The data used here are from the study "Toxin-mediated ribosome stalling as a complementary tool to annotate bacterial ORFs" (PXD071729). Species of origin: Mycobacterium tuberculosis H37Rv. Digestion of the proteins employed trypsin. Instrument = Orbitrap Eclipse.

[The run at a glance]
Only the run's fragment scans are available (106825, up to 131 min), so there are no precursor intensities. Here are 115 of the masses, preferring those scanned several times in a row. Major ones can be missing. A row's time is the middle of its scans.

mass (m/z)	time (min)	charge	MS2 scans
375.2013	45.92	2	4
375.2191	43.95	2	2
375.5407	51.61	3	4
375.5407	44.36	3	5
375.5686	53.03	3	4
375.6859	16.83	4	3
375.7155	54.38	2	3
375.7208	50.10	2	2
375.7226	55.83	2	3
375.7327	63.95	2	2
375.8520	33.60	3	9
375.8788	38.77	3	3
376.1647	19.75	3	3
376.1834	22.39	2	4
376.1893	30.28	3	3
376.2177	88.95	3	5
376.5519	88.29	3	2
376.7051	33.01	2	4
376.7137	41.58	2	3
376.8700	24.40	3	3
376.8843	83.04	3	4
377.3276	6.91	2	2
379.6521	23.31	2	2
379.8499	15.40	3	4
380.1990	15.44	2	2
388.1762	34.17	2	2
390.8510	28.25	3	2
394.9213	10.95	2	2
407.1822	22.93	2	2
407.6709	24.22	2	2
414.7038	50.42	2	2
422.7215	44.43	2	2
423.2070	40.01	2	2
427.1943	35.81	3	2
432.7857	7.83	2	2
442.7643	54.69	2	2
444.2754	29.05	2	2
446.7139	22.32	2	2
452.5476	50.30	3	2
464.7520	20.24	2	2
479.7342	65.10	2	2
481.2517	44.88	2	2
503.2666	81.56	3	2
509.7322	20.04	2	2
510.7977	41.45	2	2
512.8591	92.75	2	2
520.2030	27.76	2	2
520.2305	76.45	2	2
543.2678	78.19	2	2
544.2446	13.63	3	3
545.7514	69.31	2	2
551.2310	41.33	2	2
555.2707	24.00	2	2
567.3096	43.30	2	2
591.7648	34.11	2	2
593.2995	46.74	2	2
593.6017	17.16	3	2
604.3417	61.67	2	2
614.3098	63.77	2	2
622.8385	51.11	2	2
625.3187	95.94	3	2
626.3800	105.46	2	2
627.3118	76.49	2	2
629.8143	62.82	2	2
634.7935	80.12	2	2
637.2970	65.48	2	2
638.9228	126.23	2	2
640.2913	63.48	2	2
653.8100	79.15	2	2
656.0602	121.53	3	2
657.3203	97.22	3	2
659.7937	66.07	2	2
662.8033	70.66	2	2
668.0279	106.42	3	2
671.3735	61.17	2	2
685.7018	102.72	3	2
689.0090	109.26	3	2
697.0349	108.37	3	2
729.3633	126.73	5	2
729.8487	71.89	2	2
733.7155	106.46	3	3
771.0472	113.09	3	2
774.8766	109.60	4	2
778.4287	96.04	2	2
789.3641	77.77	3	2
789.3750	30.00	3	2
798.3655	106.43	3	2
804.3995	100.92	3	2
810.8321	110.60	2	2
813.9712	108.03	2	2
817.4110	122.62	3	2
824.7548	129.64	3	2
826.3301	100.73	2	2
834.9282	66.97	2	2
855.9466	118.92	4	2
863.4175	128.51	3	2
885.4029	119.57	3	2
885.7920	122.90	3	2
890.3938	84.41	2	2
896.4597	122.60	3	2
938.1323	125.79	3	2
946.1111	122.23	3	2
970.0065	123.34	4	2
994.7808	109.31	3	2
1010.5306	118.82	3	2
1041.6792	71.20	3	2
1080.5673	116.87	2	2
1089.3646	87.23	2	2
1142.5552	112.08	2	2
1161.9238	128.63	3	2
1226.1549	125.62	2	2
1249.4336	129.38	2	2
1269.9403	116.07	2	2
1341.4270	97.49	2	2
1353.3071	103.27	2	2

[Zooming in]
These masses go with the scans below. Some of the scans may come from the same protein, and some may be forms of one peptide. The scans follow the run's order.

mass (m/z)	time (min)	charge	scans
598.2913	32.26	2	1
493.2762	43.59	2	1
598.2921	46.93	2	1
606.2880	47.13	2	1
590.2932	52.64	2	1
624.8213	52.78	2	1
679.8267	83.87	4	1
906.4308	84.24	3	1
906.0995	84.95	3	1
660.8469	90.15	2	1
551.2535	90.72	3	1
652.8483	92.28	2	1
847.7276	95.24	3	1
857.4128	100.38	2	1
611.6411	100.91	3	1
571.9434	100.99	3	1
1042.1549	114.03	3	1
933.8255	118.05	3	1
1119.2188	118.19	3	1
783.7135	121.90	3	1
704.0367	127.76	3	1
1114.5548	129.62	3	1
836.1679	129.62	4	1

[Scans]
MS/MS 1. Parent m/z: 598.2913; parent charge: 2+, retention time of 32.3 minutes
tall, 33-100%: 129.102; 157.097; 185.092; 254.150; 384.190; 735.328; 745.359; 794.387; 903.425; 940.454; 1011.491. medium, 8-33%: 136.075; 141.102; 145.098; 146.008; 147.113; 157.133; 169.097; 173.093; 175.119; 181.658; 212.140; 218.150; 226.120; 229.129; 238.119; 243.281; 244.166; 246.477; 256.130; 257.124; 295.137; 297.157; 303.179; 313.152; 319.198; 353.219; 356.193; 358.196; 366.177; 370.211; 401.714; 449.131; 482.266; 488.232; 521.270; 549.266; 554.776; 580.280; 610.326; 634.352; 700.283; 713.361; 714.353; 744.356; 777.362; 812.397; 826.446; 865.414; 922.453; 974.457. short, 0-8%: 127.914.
Peptide: SPAGAW(+15.99)QYTAK
Confidence in the match: 0.90
Protein: Catalase-peroxidase (katG, P9WIE5)
Identified fragments: 129.102 y1-H2O; 136.075 imm(Y); 141.102 PA-CO internal; 145.098 TA-CO internal; 147.113 y1; 157.097 a2; 169.097 PA internal; 173.093 TA internal; 185.092 b2; 218.150 y2; 226.120 PAG internal; 238.119 b3-H2O; 256.130 b3; 297.157 PAGA internal; 313.152 b4; 319.198 y3; 356.193 a5; 366.177 b5-H2O; 384.190 b5; 482.266 y4; 554.776 y10²⁺; 610.326 y5; 794.387 y6-H2O; 812.397 y6; 865.414 y7-H2O; 922.453 y8-H2O; 940.454 y8; 1011.491 y9

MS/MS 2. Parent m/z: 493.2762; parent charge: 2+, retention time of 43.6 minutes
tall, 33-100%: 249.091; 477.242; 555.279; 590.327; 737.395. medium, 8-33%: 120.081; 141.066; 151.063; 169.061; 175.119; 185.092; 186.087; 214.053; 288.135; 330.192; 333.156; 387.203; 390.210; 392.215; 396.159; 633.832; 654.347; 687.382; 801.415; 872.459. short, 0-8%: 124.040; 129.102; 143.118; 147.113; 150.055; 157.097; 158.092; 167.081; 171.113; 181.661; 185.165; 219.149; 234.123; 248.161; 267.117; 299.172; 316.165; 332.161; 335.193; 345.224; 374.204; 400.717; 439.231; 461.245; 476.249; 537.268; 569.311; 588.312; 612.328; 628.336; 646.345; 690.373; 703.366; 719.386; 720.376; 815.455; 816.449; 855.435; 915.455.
Peptide: IGQVQDIGR
Confidence in the match: 0.99
Protein: Probable oxalyl-CoA decarboxylase OxcA (oxcA, O53639)
Identified fragments: 143.118 a2; 158.092 y1-NH3; 171.113 b2; 175.119 y1; 299.172 b3; 345.224 y3; 588.312 y5; 687.382 y6; 855.435 y8-NH3; 872.459 y8
Probably mixed in: ANFVYGSTK, charge 2, m/z 493.75; its peaks: 147.113 y1; 186.087 b2; 248.161 y2; 333.156 b3; 335.193 y3; 392.215 y4; 555.279 y5; 654.347 y6; 801.415 y7; 915.455 y8

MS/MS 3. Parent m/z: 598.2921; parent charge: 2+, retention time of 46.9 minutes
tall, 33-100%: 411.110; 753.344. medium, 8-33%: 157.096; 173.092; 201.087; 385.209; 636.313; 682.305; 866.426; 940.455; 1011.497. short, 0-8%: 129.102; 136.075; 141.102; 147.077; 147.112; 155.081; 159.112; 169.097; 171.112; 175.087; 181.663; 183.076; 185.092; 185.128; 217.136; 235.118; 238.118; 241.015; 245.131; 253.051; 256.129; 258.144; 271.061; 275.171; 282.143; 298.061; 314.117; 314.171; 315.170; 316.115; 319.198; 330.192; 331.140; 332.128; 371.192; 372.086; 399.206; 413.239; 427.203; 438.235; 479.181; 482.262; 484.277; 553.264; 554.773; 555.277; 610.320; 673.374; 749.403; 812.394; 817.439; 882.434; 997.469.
Same precursor as scan 1, but 15 min later. The peaks in common include scan 1's y1, y3, y4, y5, y6, y8, y9 and y10²⁺.
Peptide: SPAGAW(+15.99)QYTAK
Confidence in the match: 0.90
Protein: Catalase-peroxidase (katG, P9WIE5)
Identified fragments: 129.102 y1-H2O; 136.075 imm(Y); 147.112 y1; 157.096 a2; 185.092 b2; 238.118 b3-H2O; 256.129 b3; 319.198 y3; 482.262 y4; 554.773 y10²⁺; 555.277 y10²⁺ isotope; 610.320 y5; 812.394 y6; 940.455 y8; 1011.497 y9

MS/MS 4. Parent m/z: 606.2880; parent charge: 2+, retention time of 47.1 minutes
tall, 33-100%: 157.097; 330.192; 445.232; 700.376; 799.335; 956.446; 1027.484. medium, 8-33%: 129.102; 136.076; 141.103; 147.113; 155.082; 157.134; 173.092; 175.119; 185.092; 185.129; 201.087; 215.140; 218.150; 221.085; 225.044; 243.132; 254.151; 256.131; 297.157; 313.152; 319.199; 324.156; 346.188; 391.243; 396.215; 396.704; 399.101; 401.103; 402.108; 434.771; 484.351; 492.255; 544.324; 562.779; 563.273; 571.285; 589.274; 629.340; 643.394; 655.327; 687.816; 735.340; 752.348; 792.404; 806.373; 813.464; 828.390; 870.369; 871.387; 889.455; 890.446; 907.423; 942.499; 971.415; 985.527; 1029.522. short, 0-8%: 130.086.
Compared with scan 3, this peptide measures about 15.99 Da heavier. Shared peaks include scan 3's b2, b3, y1 and y3. Moved by the same mass, divided by the ion's charge: that scan's y6 to 828.390, y8 to 956.446, y9 to 1027.484, y10²⁺ to 562.779.
Peptide: SPAGAW(+31.99)QYTAK
Confidence in the match: 0.85
Protein: Catalase-peroxidase (katG, P9WIE5)
Identified fragments: 129.102 y1-H2O; 130.086 y1-NH3; 136.076 imm(Y); 147.113 y1; 157.097 a2; 185.092 b2; 218.150 y2; 256.131 b3; 297.157 PAGA internal; 313.152 b4; 319.199 y3; 562.779 y10²⁺; 828.390 y6; 956.446 y8; 1027.484 y9

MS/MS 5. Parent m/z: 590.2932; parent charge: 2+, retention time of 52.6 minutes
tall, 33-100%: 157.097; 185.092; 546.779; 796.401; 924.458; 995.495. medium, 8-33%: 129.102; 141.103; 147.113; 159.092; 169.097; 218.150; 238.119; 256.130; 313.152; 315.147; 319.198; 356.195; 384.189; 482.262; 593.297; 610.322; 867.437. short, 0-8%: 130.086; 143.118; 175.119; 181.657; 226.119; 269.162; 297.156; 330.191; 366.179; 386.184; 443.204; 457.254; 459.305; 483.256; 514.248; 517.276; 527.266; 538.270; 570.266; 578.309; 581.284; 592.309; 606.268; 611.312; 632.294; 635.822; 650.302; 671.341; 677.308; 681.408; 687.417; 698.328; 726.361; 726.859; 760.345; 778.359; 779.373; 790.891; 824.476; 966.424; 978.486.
Compared with scan 1, this peptide measures about 16.00 Da lighter. Recurring here: that scan's b3, b4, b5, y1, y2, y3, y4 and y5. Shifted by that mass, divided by the ion's charge: that scan's y6 to 796.401, y8 to 924.458, y9 to 995.495, y10²⁺ to 546.779.
Peptide: SPAGAWQYTAK
Confidence in the match: 0.99
Protein: Catalase-peroxidase (katG, P9WIE5)
Identified fragments: 129.102 y1-H2O; 130.086 y1-NH3; 141.103 PA-CO internal; 147.113 y1; 157.097 a2; 159.092 imm(W); 169.097 PA internal; 185.092 b2; 218.150 y2; 226.119 PAG internal; 238.119 b3-H2O; 256.130 b3; 297.156 PAGA internal; 313.152 b4; 315.147 WQ internal; 319.198 y3; 356.195 a5; 366.179 b5-H2O; 384.189 b5; 386.184 AWQ internal; 443.204 GAWQ internal; 482.262 y4; 538.270 y10-NH3²⁺; 546.779 y10²⁺; 570.266 b6; 581.284 parent-H2O²⁺; 592.309 y5-H2O; 593.297 y5-NH3; 610.322 y5; 698.328 b7; 779.373 y6-NH3; 796.401 y6; 867.437 y7; 924.458 y8; 995.495 y9

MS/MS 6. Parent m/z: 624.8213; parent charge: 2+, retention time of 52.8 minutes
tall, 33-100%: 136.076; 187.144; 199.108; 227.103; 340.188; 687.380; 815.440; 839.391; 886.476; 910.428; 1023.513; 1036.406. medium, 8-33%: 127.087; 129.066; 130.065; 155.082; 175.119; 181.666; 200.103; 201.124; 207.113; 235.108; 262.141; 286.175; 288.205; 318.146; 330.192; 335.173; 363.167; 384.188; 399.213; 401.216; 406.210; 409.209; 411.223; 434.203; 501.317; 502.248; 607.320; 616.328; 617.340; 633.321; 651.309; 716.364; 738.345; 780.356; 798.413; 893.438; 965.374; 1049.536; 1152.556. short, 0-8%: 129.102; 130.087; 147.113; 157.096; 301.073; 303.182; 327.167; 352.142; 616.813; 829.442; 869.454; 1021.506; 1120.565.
Peptide: GAAYAQADNVIR
Confidence in the match: 0.99
Protein: Probable oxalyl-CoA decarboxylase OxcA (oxcA, O53639)
Identified fragments: 129.066 b2; 136.076 imm(Y); 175.119 y1; 200.103 b3; 288.205 y2; 335.173 a4; 363.167 b4; 399.213 y7-H2O²⁺; 406.210 a5; 434.203 b5; 501.317 y4; 687.380 y6; 798.413 y7-NH3; 815.440 y7; 869.454 y8-NH3; 886.476 y8; 1049.536 y9; 1120.565 y10
Probably mixed in: PELATSGNAFDK, charge 2, m/z 625.31; its peaks: 147.113 y1; 227.103 b2; 262.141 y2; 340.188 b3; 409.209 y3; 411.223 b4; 651.309 y6; 738.345 y7; 839.391 y8; 910.428 y9; 1023.513 y10; 1152.556 y11

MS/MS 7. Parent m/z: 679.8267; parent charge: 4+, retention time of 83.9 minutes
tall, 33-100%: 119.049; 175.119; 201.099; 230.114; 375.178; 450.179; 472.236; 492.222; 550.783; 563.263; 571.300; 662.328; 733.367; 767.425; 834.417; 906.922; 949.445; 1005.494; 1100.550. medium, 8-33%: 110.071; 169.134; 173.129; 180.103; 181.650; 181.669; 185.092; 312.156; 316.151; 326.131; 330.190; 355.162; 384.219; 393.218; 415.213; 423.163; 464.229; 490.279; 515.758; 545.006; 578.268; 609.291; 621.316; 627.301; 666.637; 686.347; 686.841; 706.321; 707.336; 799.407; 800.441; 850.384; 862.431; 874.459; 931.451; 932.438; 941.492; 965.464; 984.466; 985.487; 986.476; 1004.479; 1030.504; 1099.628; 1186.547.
Peptide: PEQHPPITETTTGAASNGC(+57.02)PVVGHMK
Confidence in the match: 0.90
Protein: Catalase-peroxidase (katG, P9WIE5)
Identified fragments: 110.071 imm(H); 230.114 TGA internal; 326.131 GHM internal; 355.162 b3; 384.219 y7²⁺; 415.213 y3; 464.229 y8²⁺; 472.236 y4; 490.279 PVVGH internal; 492.222 b4; 563.263 y17³⁺; 571.300 y5; 621.316 PVVGHM internal; 767.425 y7; 799.407 b7; 984.466 y9

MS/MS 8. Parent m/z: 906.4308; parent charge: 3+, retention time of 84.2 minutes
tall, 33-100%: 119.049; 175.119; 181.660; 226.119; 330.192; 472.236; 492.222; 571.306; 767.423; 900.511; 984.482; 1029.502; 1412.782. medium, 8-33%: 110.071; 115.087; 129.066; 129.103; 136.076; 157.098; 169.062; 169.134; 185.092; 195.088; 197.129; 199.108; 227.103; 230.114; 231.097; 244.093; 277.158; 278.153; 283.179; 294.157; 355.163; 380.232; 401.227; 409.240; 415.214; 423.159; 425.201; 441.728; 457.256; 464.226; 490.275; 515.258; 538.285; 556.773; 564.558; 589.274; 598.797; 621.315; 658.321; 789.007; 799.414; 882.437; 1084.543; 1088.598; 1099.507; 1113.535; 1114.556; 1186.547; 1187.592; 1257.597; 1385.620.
Against scan 7, this peptide measures about 0.99 Da heavier. The peaks in common include that scan's b4, b7, y3, y4, y5, y7, y8²⁺ and y9.
Peptide: PEQHPPITETTTGAASN(+0.98)GC(+57.02)PVVGHMK
Confidence in the match: 0.99
Protein: Catalase-peroxidase (katG, P9WIE5)
Identified fragments: 110.071 imm(H); 129.066 GA internal; 129.103 y1-H2O; 157.098 VG internal; 169.134 PV-CO internal; 195.088 GH internal; 197.129 PV internal; 199.108 a2; 227.103 b2; 230.114 TGA internal; 231.097 TE internal; 278.153 y2; 294.157 VGH internal; 355.163 b3; 415.214 y3; 425.201 VGHM internal; 441.728 b8-H2O²⁺; 464.226 y8²⁺; 472.236 y4; 492.222 b4; 515.258 b9²⁺; 538.285 PPITE internal; 556.773 b10-H2O²⁺; 571.306 y5; 589.274 b5; 658.321 b12-NH3²⁺; 767.423 y7; 799.414 b7; 882.437 b8-H2O; 984.482 y9; 1029.502 b9; 1099.507 y10; 1113.535 y22²⁺; 1186.547 y11; 1385.620 y14

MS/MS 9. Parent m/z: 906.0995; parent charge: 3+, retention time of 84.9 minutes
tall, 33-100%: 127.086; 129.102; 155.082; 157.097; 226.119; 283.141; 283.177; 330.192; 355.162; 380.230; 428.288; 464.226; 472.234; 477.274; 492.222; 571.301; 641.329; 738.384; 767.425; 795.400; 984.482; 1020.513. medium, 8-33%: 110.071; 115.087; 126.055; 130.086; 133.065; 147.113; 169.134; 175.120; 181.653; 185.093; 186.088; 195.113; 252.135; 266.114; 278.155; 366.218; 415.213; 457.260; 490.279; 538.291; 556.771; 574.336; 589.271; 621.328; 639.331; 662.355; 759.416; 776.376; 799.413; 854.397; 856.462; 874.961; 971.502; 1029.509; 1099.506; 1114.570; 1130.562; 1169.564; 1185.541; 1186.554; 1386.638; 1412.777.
Same neutral mass as scan 7, in a different charge state. Recurring here: that scan's b4, b7, y3, y4, y5, y7, y8²⁺ and y9.
Peptide: PEQHPPITETTTGAASNGC(+57.02)PVVGHMK
Confidence in the match: 0.99
Protein: Catalase-peroxidase (katG, P9WIE5)
Identified fragments: 110.071 imm(H); 129.102 y1-H2O; 130.086 y1-NH3; 147.113 y1; 278.155 y2; 355.162 b3; 415.213 y3; 464.226 y8²⁺; 472.234 y4; 490.279 PVVGH internal; 492.222 b4; 538.291 PPITE internal; 556.771 b10-H2O²⁺; 571.301 y5; 589.271 b5; 767.425 y7; 799.413 b7; 984.482 y9; 1029.509 b9; 1130.562 b10; 1185.541 y11; 1186.554 y11 isotope

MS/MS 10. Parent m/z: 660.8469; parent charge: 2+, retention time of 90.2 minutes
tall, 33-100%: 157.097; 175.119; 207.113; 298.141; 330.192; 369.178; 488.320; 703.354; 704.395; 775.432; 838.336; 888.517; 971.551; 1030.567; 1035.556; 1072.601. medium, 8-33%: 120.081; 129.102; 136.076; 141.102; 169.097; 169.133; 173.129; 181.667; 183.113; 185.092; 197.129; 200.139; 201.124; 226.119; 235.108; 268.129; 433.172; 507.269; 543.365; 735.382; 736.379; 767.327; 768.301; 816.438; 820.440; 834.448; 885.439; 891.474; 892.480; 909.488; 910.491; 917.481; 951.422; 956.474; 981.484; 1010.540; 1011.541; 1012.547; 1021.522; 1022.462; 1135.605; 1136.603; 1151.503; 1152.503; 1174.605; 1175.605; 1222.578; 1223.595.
Peptide: SPTM(+15.99)LATDLSLR
Confidence in the match: 0.99
Protein: Catalase-peroxidase (katG, P9WIE5)
Identified fragments: 157.097 a2; 175.119 y1; 185.092 b2; 268.129 b3-H2O; 369.178 b4-CH4SO; 433.172 b4; 488.320 y4; 704.395 y6; 775.432 y7; 888.517 y8; 971.551 y9-CH4SO; 1035.556 y9; 1072.601 y10-CH4SO; 1136.603 y10

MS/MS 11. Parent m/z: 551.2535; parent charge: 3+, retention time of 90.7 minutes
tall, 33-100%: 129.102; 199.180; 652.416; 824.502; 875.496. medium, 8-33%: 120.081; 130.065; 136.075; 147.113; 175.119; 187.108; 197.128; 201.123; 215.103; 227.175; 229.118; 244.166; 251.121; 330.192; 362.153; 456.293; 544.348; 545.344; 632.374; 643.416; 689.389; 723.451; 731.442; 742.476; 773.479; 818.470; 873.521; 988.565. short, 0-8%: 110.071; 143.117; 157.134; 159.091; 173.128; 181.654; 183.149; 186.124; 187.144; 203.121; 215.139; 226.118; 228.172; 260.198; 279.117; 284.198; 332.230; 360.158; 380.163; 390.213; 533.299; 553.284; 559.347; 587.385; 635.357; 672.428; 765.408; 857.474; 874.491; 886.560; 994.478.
Peptide: VDQWEPDEVYWGK at M+1
Confidence in the match: 0.60
Protein: Catalase-peroxidase (katG, P9WIE5), if the peptide is right
Identified fragments: 129.102 y1-H2O; 136.075 imm(Y); 147.113 y1; 159.091 imm(W); 186.124 y2-H2O; 187.108 a2; 215.103 b2; 390.213 y3; 553.284 y4

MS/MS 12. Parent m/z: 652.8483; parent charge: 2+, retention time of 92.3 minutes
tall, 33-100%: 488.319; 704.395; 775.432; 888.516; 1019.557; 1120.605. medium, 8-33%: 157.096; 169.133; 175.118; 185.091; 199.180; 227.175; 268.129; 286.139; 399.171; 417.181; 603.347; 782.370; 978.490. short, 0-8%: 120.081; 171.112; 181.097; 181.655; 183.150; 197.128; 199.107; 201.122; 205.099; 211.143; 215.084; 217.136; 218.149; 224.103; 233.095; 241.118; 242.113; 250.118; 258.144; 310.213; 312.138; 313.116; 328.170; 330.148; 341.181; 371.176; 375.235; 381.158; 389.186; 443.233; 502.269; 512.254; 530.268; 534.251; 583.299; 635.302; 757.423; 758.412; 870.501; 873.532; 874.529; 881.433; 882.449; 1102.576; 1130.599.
Relative to scan 10, this peptide measures about 16.00 Da lighter. The peaks in common include that scan's b2, y1, y4, y6, y7 and y8. Moved by the same mass: that scan's b4 to 417.181, y9 to 1019.557, y10 to 1120.605.
Peptide: SPTMLATDLSLR
Confidence in the match: 0.99
Protein: Catalase-peroxidase (katG, P9WIE5)
Identified fragments: 157.096 a2; 171.112 PT-CO internal; 175.118 y1; 181.097 PT-H2O internal; 185.091 b2; 199.107 PT internal; 201.122 LS internal; 205.099 TM-CO internal; 215.084 TM-H2O internal; 233.095 TM internal; 258.144 a3; 268.129 b3-H2O; 286.139 b3; 312.138 PTM-H2O internal; 330.148 PTM internal; 375.235 y3; 389.186 a4; 399.171 b4-H2O; 417.181 b4; 443.233 PTML internal; 488.319 y4; 502.269 a5; 512.254 b5-H2O; 530.268 b5; 603.347 y5; 704.395 y6; 757.423 y7-H2O; 758.412 y7-NH3; 775.432 y7; 870.501 y8-H2O; 888.516 y8; 1019.557 y9; 1120.605 y10

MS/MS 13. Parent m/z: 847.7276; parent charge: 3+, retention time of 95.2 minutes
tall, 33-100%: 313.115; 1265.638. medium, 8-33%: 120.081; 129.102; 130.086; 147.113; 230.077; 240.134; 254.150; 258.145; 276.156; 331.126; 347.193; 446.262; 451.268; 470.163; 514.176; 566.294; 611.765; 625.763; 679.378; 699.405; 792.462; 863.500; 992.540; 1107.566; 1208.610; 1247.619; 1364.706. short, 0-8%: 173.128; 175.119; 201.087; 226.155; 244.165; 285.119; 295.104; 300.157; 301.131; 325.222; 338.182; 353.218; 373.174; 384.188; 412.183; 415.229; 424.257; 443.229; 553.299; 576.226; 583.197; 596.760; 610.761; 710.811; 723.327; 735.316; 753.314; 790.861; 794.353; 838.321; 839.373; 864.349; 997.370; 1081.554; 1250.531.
Peptide: unknown
Several fragments fit a peptide of similar m/z: DNTVGTDEALLDIYR, charge 2, m/z 847.91; its peaks: 175.119 y1; 230.077 b2; 331.126 b3; 338.182 y2; 451.268 y3; 566.294 y4; 679.378 y5; 792.462 y6; 863.500 y7; 992.540 y8; 1107.566 y9; 1208.610 y10; 1265.638 y11; 1364.706 y12

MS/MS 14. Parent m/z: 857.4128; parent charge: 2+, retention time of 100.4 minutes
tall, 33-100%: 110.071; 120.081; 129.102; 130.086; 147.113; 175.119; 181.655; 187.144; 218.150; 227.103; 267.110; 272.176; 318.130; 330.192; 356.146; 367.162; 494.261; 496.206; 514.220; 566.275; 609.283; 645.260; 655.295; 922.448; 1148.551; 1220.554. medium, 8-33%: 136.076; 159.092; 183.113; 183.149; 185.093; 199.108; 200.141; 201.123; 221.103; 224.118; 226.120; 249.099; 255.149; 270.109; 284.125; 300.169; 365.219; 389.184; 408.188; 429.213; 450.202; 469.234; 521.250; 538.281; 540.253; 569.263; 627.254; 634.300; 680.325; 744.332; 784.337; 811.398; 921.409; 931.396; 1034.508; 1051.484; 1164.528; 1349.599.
Peptide: WLEHPEELADEFAK
Confidence in the match: 0.99
Protein: Catalase-peroxidase (katG, P9WIE5)
Identified fragments: 110.071 imm(H); 120.081 imm(F); 129.102 y1-H2O; 130.086 y1-NH3; 147.113 y1; 159.092 imm(W); 199.108 PE-CO internal; 200.141 y2-H2O; 201.123 y2-NH3; 218.150 y2; 227.103 PE internal; 249.099 EH-H2O internal; 267.110 EH internal; 272.176 a2; 300.169 b2; 356.146 PEE internal; 365.219 y3; 429.213 b3; 494.261 y4; 566.275 b4; 609.283 y5; 634.300 y11-H2O²⁺; 655.295 PEELAD internal; 680.325 y6; 921.409 b7; 922.448 y8; 1034.508 b8; 1051.484 y9; 1148.551 y10; 1220.554 b10; 1349.599 b11

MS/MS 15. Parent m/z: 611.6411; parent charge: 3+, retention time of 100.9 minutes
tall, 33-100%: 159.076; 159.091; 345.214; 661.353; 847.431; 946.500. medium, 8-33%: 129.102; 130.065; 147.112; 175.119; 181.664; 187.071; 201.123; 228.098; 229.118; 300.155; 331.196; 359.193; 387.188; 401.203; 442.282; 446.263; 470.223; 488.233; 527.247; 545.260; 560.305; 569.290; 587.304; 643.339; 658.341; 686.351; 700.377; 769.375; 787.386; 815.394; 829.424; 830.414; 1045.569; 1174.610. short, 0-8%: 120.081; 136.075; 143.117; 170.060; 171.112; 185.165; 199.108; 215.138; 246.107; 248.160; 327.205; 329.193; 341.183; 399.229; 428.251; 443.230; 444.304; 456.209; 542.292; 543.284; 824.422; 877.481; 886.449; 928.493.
Peptide: DANTSGIEVVWTNTPTK
Confidence in the match: 0.99
Protein: a variant or close relative of Catalase-peroxidase (katG, P9WIE5)
Identified fragments: 129.102 y1-H2O; 143.117 GI-CO internal; 147.112 y1; 159.076 a2; 159.091 imm(W); 171.112 GI internal; 187.071 b2; 199.108 TP internal; 201.123 EV-CO internal; 228.098 TSG-H2O internal; 229.118 EV internal; 246.107 TSG internal; 248.160 y2; 300.155 GIE internal; 327.205 y3-H2O; 345.214 y3; 359.193 TSGI internal; 387.188 SGIE internal; 428.251 y4-H2O; 446.263 y4; 542.292 y5-H2O; 560.305 y5; 643.339 y6-H2O; 661.353 y6; 829.424 y7-H2O; 847.431 y7; 928.493 y8-H2O; 946.500 y8; 1045.569 y9; 1174.610 y10

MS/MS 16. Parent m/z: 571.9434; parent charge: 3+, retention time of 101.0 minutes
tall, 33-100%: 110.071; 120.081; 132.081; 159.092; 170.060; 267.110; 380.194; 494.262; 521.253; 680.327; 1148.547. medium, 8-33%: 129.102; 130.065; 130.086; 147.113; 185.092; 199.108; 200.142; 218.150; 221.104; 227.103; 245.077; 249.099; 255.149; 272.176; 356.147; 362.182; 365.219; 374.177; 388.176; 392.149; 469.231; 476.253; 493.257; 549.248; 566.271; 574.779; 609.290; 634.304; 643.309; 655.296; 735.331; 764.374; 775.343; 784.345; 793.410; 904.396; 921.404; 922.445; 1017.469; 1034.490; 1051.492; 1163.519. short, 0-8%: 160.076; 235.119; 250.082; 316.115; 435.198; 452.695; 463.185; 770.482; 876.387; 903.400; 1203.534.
The same neutral mass as scan 14, at another charge. The peaks in common include that scan's y2, y3, y4, y5, y6, y8, y9 and y10.
Peptide: WLEHPEELADEFAK
Confidence in the match: 0.99
Protein: Catalase-peroxidase (katG, P9WIE5)
Identified fragments: 110.071 imm(H); 120.081 imm(F); 129.102 y1-H2O; 130.086 y1-NH3; 147.113 y1; 159.092 imm(W); 199.108 PE-CO internal; 218.150 y2; 227.103 PE internal; 235.119 HP internal; 245.077 DE internal; 249.099 EH-H2O internal; 267.110 EH internal; 272.176 a2; 316.115 ADE internal; 356.147 PEE internal; 362.182 LEH-H2O internal; 365.219 y3; 380.194 LEH internal; 392.149 DEF internal; 463.185 ADEF internal; 469.231 PEEL internal; 476.253 y4-H2O; 494.262 y4; 566.271 b4; 574.779 y10²⁺; 609.290 y5; 634.304 y11-H2O²⁺; 643.309 y11²⁺; 655.296 PEELAD internal; 680.327 y6; 764.374 y13²⁺; 775.343 b13-H2O²⁺; 793.410 y7; 903.400 b7-H2O; 921.404 b7; 922.445 y8; 1034.490 b8; 1051.492 y9; 1148.547 y10

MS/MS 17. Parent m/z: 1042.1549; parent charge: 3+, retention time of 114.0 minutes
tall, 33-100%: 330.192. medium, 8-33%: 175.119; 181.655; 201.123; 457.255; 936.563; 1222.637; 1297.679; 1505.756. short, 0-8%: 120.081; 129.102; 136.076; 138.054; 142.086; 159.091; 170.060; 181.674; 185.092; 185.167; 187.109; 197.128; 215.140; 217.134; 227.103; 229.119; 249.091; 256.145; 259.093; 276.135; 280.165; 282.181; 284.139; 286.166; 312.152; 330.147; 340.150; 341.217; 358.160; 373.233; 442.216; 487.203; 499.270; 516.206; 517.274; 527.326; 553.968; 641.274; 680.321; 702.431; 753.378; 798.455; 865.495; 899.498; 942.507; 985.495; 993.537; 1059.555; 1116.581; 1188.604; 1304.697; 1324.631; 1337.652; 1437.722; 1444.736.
Peptide: DIEEVM(+15.99)TTSQPWWPADYGHYGPLFIR
Confidence in the match: 0.90
Protein: Catalase-peroxidase (katG, P9WIE5)
Identified fragments: 120.081 imm(F); 136.076 imm(Y); 159.091 imm(W); 175.119 y1; 201.123 a2; 229.119 b2; 340.150 b3-H2O; 358.160 b3; 487.203 b4; 702.431 y6; 753.378 y13²⁺; 865.495 y7; 1222.637 y10; 1337.652 y11; 1505.756 y13

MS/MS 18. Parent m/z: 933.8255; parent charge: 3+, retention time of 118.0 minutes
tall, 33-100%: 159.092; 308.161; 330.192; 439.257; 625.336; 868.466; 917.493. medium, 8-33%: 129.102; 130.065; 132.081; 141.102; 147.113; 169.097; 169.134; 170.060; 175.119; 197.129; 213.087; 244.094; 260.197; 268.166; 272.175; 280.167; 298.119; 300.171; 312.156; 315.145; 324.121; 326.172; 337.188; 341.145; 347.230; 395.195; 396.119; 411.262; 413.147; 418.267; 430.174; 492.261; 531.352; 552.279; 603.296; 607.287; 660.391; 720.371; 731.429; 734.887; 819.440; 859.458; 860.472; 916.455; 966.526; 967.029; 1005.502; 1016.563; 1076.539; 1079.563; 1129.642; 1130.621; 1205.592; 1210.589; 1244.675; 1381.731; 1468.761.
Peptide: (-17.03)-QTLLWQDPVPAVSHDLVGEAEIASLK
Confidence in the match: 0.99
Protein: Catalase-peroxidase (katG, P9WIE5)
Identified fragments: 129.102 y1-H2O; 141.102 PA-CO internal; 147.113 y1; 159.092 imm(W); 169.097 PA internal; 169.134 PV-CO internal; 197.129 PV internal; 213.087 b2; 244.094 QD internal; 260.197 y2; 268.166 VPA internal; 272.175 LW-CO internal; 300.171 LW internal; 308.161 b3-H2O; 312.156 DPV internal; 315.145 WQ internal; 326.172 b3; 341.145 QDP internal; 347.230 y3; 411.262 a4; 418.267 y4; 430.174 WQD internal; 439.257 b4; 492.261 PAVSH internal; 531.352 y5; 607.287 PAVSHD internal; 625.336 b5; 660.391 y6; 731.429 y7; 734.887 y14²⁺; 859.458 y17-H2O²⁺; 860.472 y8; 868.466 y17²⁺; 917.493 y9; 966.526 y19²⁺; 967.029 y19²⁺ isotope; 1016.563 y10; 1079.563 y21-NH3²⁺; 1129.642 y11; 1244.675 y12; 1381.731 y13; 1468.761 y14

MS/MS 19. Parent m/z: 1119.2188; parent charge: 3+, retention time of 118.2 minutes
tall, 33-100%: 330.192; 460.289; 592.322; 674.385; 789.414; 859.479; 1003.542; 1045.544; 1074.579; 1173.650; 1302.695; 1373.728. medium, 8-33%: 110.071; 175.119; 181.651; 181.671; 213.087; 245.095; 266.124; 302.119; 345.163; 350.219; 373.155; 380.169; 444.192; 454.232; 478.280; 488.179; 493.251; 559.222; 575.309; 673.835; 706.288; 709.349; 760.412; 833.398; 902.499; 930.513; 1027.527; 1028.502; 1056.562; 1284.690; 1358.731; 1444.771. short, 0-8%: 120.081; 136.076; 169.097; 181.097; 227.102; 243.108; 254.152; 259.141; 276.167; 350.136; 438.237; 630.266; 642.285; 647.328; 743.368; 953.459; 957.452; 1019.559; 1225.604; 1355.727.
Peptide: VLHQNPAVADPM(+15.99)GAAFDYAAEVATIDVDALVR
Confidence in the match: 0.90
Protein: a variant or close relative of Catalase-peroxidase (katG, P9WIE5)
Identified fragments: 110.071 imm(H); 120.081 imm(F); 136.076 imm(Y); 175.119 y1; 302.119 PM(+15.99)G internal; 350.136 DYA internal; 350.219 b3; 373.155 PM(+15.99)GA internal; 380.169 HQN internal; 444.192 PM(+15.99)GAA internal; 454.232 PAVAD internal; 478.280 b4; 493.251 LHQN internal; 592.322 b5; 673.835 b13²⁺; 709.349 b14²⁺; 760.412 b7; 859.479 b8; 930.513 b9; 957.452 b18²⁺; 1027.527 b10-H2O; 1028.502 b20²⁺; 1045.544 b10

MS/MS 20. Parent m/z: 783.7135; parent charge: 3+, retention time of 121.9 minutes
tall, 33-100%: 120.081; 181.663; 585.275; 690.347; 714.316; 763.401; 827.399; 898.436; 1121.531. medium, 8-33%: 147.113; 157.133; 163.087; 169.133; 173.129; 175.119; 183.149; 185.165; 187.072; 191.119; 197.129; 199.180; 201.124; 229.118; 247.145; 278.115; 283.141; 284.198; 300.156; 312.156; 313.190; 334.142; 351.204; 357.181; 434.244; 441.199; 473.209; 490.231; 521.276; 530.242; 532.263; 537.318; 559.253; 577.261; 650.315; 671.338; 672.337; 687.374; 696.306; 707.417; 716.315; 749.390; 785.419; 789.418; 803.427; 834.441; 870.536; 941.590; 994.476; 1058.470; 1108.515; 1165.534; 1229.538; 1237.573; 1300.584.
Peptide: LSW(+3.99)ADLIVFAGNC(+57.02)ALESM(+15.99)GFK
Confidence in the match: 0.45
Could also be: LSW(+3.99)ADLLVFAGNC(+57.02)ALESM(+15.99)GFK (0.45)
The I/L forms fit the peaks equally well.
Protein: Catalase-peroxidase (katG, P9WIE5)
Identified fragments (best match): 120.081 imm(F); 147.113 y1; 173.129 a2; 187.072 AD internal; 201.124 b2; 229.118 DL internal; 247.145 VF internal; 278.115 SW(+3.99) internal; 300.156 ADL internal; 351.204 y3; 434.244 y4-CH4SO; 490.231 W(+3.99)ADL internal; 521.276 y5-CH4SO; 559.253 b5-H2O; 577.261 b5; 585.275 y5; 650.315 y6-CH4SO; 672.337 b6-H2O; 690.347 b6; 696.306 y6-H2O; 714.316 y6; 763.401 y7-CH4SO; 785.419 b7-H2O; 803.427 b7; 827.399 y7; 834.441 y8-CH4SO; 898.436 y8; 994.476 y9-CH4SO; 1058.470 y9; 1108.515 y10-CH4SO; 1165.534 y11-CH4SO; 1229.538 y11; 1300.584 y12

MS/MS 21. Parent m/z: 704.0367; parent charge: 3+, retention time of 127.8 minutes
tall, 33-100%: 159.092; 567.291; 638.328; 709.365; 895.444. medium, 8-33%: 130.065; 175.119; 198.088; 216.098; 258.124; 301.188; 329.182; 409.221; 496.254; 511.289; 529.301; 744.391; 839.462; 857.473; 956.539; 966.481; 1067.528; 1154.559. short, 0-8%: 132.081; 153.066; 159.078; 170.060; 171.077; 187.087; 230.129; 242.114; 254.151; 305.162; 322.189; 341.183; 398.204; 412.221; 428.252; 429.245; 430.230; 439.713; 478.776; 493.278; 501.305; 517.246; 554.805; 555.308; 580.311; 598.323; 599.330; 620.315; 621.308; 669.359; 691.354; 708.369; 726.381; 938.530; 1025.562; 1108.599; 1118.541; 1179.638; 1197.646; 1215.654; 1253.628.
Peptide: ASGLTVSQLVSTAWAAASSFR
Confidence in the match: 0.99
Protein: Catalase-peroxidase (katG, P9WIE5)
Identified fragments: 159.078 b2; 159.092 imm(W); 175.119 y1; 198.088 b3-H2O; 216.098 b3; 230.129 AW-CO internal; 258.124 AW internal; 301.188 a4; 305.162 y2-NH3; 322.189 y2; 329.182 b4; 409.221 y3; 412.221 b5-H2O; 428.252 VSQL internal; 430.230 b5; 439.713 y8-NH3²⁺; 496.254 y4; 501.305 a6; 511.289 b6-H2O; 529.301 b6; 567.291 y5; 598.323 b7-H2O; 620.315 y6-H2O; 621.308 y6-NH3; 638.328 y6; 691.354 y7-H2O; 709.365 y7; 726.381 b8-H2O; 744.391 b8; 839.462 b9-H2O; 857.473 b9; 895.444 y8; 938.530 b10-H2O; 956.539 b10; 966.481 y9; 1025.562 b11-H2O; 1067.528 y10; 1154.559 y11; 1197.646 b13-H2O; 1215.654 b13; 1253.628 y12

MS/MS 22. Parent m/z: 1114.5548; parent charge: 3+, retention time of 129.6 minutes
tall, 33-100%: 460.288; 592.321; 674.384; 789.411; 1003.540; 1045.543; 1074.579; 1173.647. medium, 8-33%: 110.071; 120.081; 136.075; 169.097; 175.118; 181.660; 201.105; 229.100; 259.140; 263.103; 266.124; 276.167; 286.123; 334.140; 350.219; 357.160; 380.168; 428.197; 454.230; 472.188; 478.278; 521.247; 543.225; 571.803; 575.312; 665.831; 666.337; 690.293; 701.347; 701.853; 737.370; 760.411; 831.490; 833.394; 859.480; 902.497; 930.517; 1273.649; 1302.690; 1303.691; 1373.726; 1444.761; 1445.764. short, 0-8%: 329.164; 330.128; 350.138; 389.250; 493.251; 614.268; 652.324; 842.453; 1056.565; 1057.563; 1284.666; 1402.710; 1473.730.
Peptide: VLHQNPAVADPMGAAFDYAAEVATIDVDALTR
Confidence in the match: 0.99
Protein: Catalase-peroxidase (katG, P9WIE5)
Identified fragments: 110.071 imm(H); 120.081 imm(F); 136.075 imm(Y); 169.097 PA internal; 175.118 y1; 201.105 PM-CO internal; 229.100 PM internal; 259.140 y2-NH3; 263.103 FD internal; 266.124 HQ internal; 276.167 y2; 286.123 PMG internal; 330.128 DVD internal; 334.140 AFD internal; 350.138 DYA internal; 350.219 b3; 357.160 PMGA internal; 380.168 HQN internal; 389.250 y3; 428.197 PMGAA internal; 454.230 PAVAD internal; 460.288 y4; 478.278 b4; 493.251 LHQN internal; 571.803 b11²⁺; 575.312 y5; 592.321 b5; 665.831 b13²⁺; 666.337 b13²⁺ isotope; 674.384 y6; 701.347 b14²⁺; 701.853 b14²⁺ isotope; 760.411 b7; 789.411 y7; 831.490 a8; 842.453 b8-NH3; 859.480 b8; 902.497 y8; 930.517 b9; 1003.540 y9; 1045.543 b10; 1056.565 y10-H2O; 1057.563 y10-H2O isotope; 1074.579 y10; 1173.647 y11; 1302.690 y12; 1303.691 y12 isotope; 1373.726 y13; 1444.761 y14; 1445.764 y14 isotope

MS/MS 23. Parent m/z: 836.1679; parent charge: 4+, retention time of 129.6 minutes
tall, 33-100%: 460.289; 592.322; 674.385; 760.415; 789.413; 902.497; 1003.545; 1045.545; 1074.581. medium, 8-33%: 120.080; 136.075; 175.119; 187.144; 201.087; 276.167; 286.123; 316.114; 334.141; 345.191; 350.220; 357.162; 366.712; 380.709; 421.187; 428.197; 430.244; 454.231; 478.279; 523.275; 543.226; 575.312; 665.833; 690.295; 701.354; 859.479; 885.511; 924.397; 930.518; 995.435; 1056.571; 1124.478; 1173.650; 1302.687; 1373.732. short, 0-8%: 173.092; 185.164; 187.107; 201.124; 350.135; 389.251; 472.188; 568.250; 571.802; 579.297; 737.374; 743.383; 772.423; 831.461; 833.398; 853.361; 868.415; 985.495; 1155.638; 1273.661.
Same neutral mass as scan 22, at another charge and at about the same time. Recurring here: scan 22's y6, y7, y8, y9, y10, y11, y12 and y13.
Peptide: VLHQNPAVADPMGAAFDYAAEVATIDVDALTR
Confidence in the match: 0.99
Protein: Catalase-peroxidase (katG, P9WIE5)
Identified fragments: 120.080 imm(F); 136.075 imm(Y); 173.092 AT internal; 175.119 y1; 185.164 a2; 201.087 AE internal; 276.167 y2; 286.123 PMG internal; 334.141 AFD internal; 345.191 b6²⁺; 350.135 DYA internal; 350.220 b3; 357.162 PMGA internal; 380.709 b7²⁺; 389.251 y3; 428.197 PMGAA internal; 430.244 b8²⁺; 454.231 PAVAD internal; 460.289 y4; 478.279 b4; 523.275 b10²⁺; 571.802 b11²⁺; 575.312 y5; 592.322 b5; 665.833 b13²⁺; 674.385 y6; 701.354 b14²⁺; 743.383 b7-NH3; 760.415 b7; 789.413 y7; 859.479 b8; 902.497 y8; 930.518 b9; 1003.545 y9; 1045.545 b10; 1056.571 y10-H2O; 1074.581 y10; 1155.638 y11-H2O; 1173.650 y11; 1302.687 y12; 1373.732 y13

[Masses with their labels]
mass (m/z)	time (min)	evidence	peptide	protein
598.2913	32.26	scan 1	SPAGAW(+15.99)QYTAK	katG
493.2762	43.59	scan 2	IGQVQDIGR	oxcA
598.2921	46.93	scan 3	SPAGAW(+15.99)QYTAK	katG
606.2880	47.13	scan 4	SPAGAW(+31.99)QYTAK	katG
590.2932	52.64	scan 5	SPAGAWQYTAK	katG
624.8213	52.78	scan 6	GAAYAQADNVIR	oxcA
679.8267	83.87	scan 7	PEQHPPITETTTGAASNGC(+57.02)PVVGHMK	katG
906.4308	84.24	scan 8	PEQHPPITETTTGAASN(+0.98)GC(+57.02)PVVGHMK	katG
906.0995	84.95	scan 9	PEQHPPITETTTGAASNGC(+57.02)PVVGHMK	katG
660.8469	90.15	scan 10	SPTM(+15.99)LATDLSLR	katG
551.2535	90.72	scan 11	VDQWEPDEVYWGK at M+1 (uncertain)	katG, if the peptide is right
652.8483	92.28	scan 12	SPTMLATDLSLR	katG
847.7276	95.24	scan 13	unknown	-
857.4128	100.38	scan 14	WLEHPEELADEFAK	katG
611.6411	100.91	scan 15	DANTSGIEVVWTNTPTK	a variant or close relative of katG
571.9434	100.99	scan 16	WLEHPEELADEFAK	katG
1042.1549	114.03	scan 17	DIEEVM(+15.99)TTSQPWWPADYGHYGPLFIR	katG
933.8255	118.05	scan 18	(-17.03)-QTLLWQDPVPAVSHDLVGEAEIASLK	katG
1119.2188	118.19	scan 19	VLHQNPAVADPM(+15.99)GAAFDYAAEVATIDVDALVR	a variant or close relative of katG
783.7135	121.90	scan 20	LSW(+3.99)ADLIVFAGNC(+57.02)ALESM(+15.99)GFK (I or L uncertain)	katG
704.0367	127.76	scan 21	ASGLTVSQLVSTAWAAASSFR	katG
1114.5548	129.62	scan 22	VLHQNPAVADPMGAAFDYAAEVATIDVDALTR	katG
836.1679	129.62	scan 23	VLHQNPAVADPMGAAFDYAAEVATIDVDALTR	katG

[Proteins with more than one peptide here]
- Scans 1, 3, 4, 5, 7, 8, 9, 10, 12, 14, 15, 16, 17, 18, 19, 20, 21, 22 and 23: 11 peptides of Catalase-peroxidase (katG, P9WIE5) or of its close relatives. Scan 11 may belong here too.
- Scans 2 and 6: 2 peptides of Probable oxalyl-CoA decarboxylase OxcA (oxcA, O53639). These scans cover residues 142-150 and 226-237 of its 582 residues.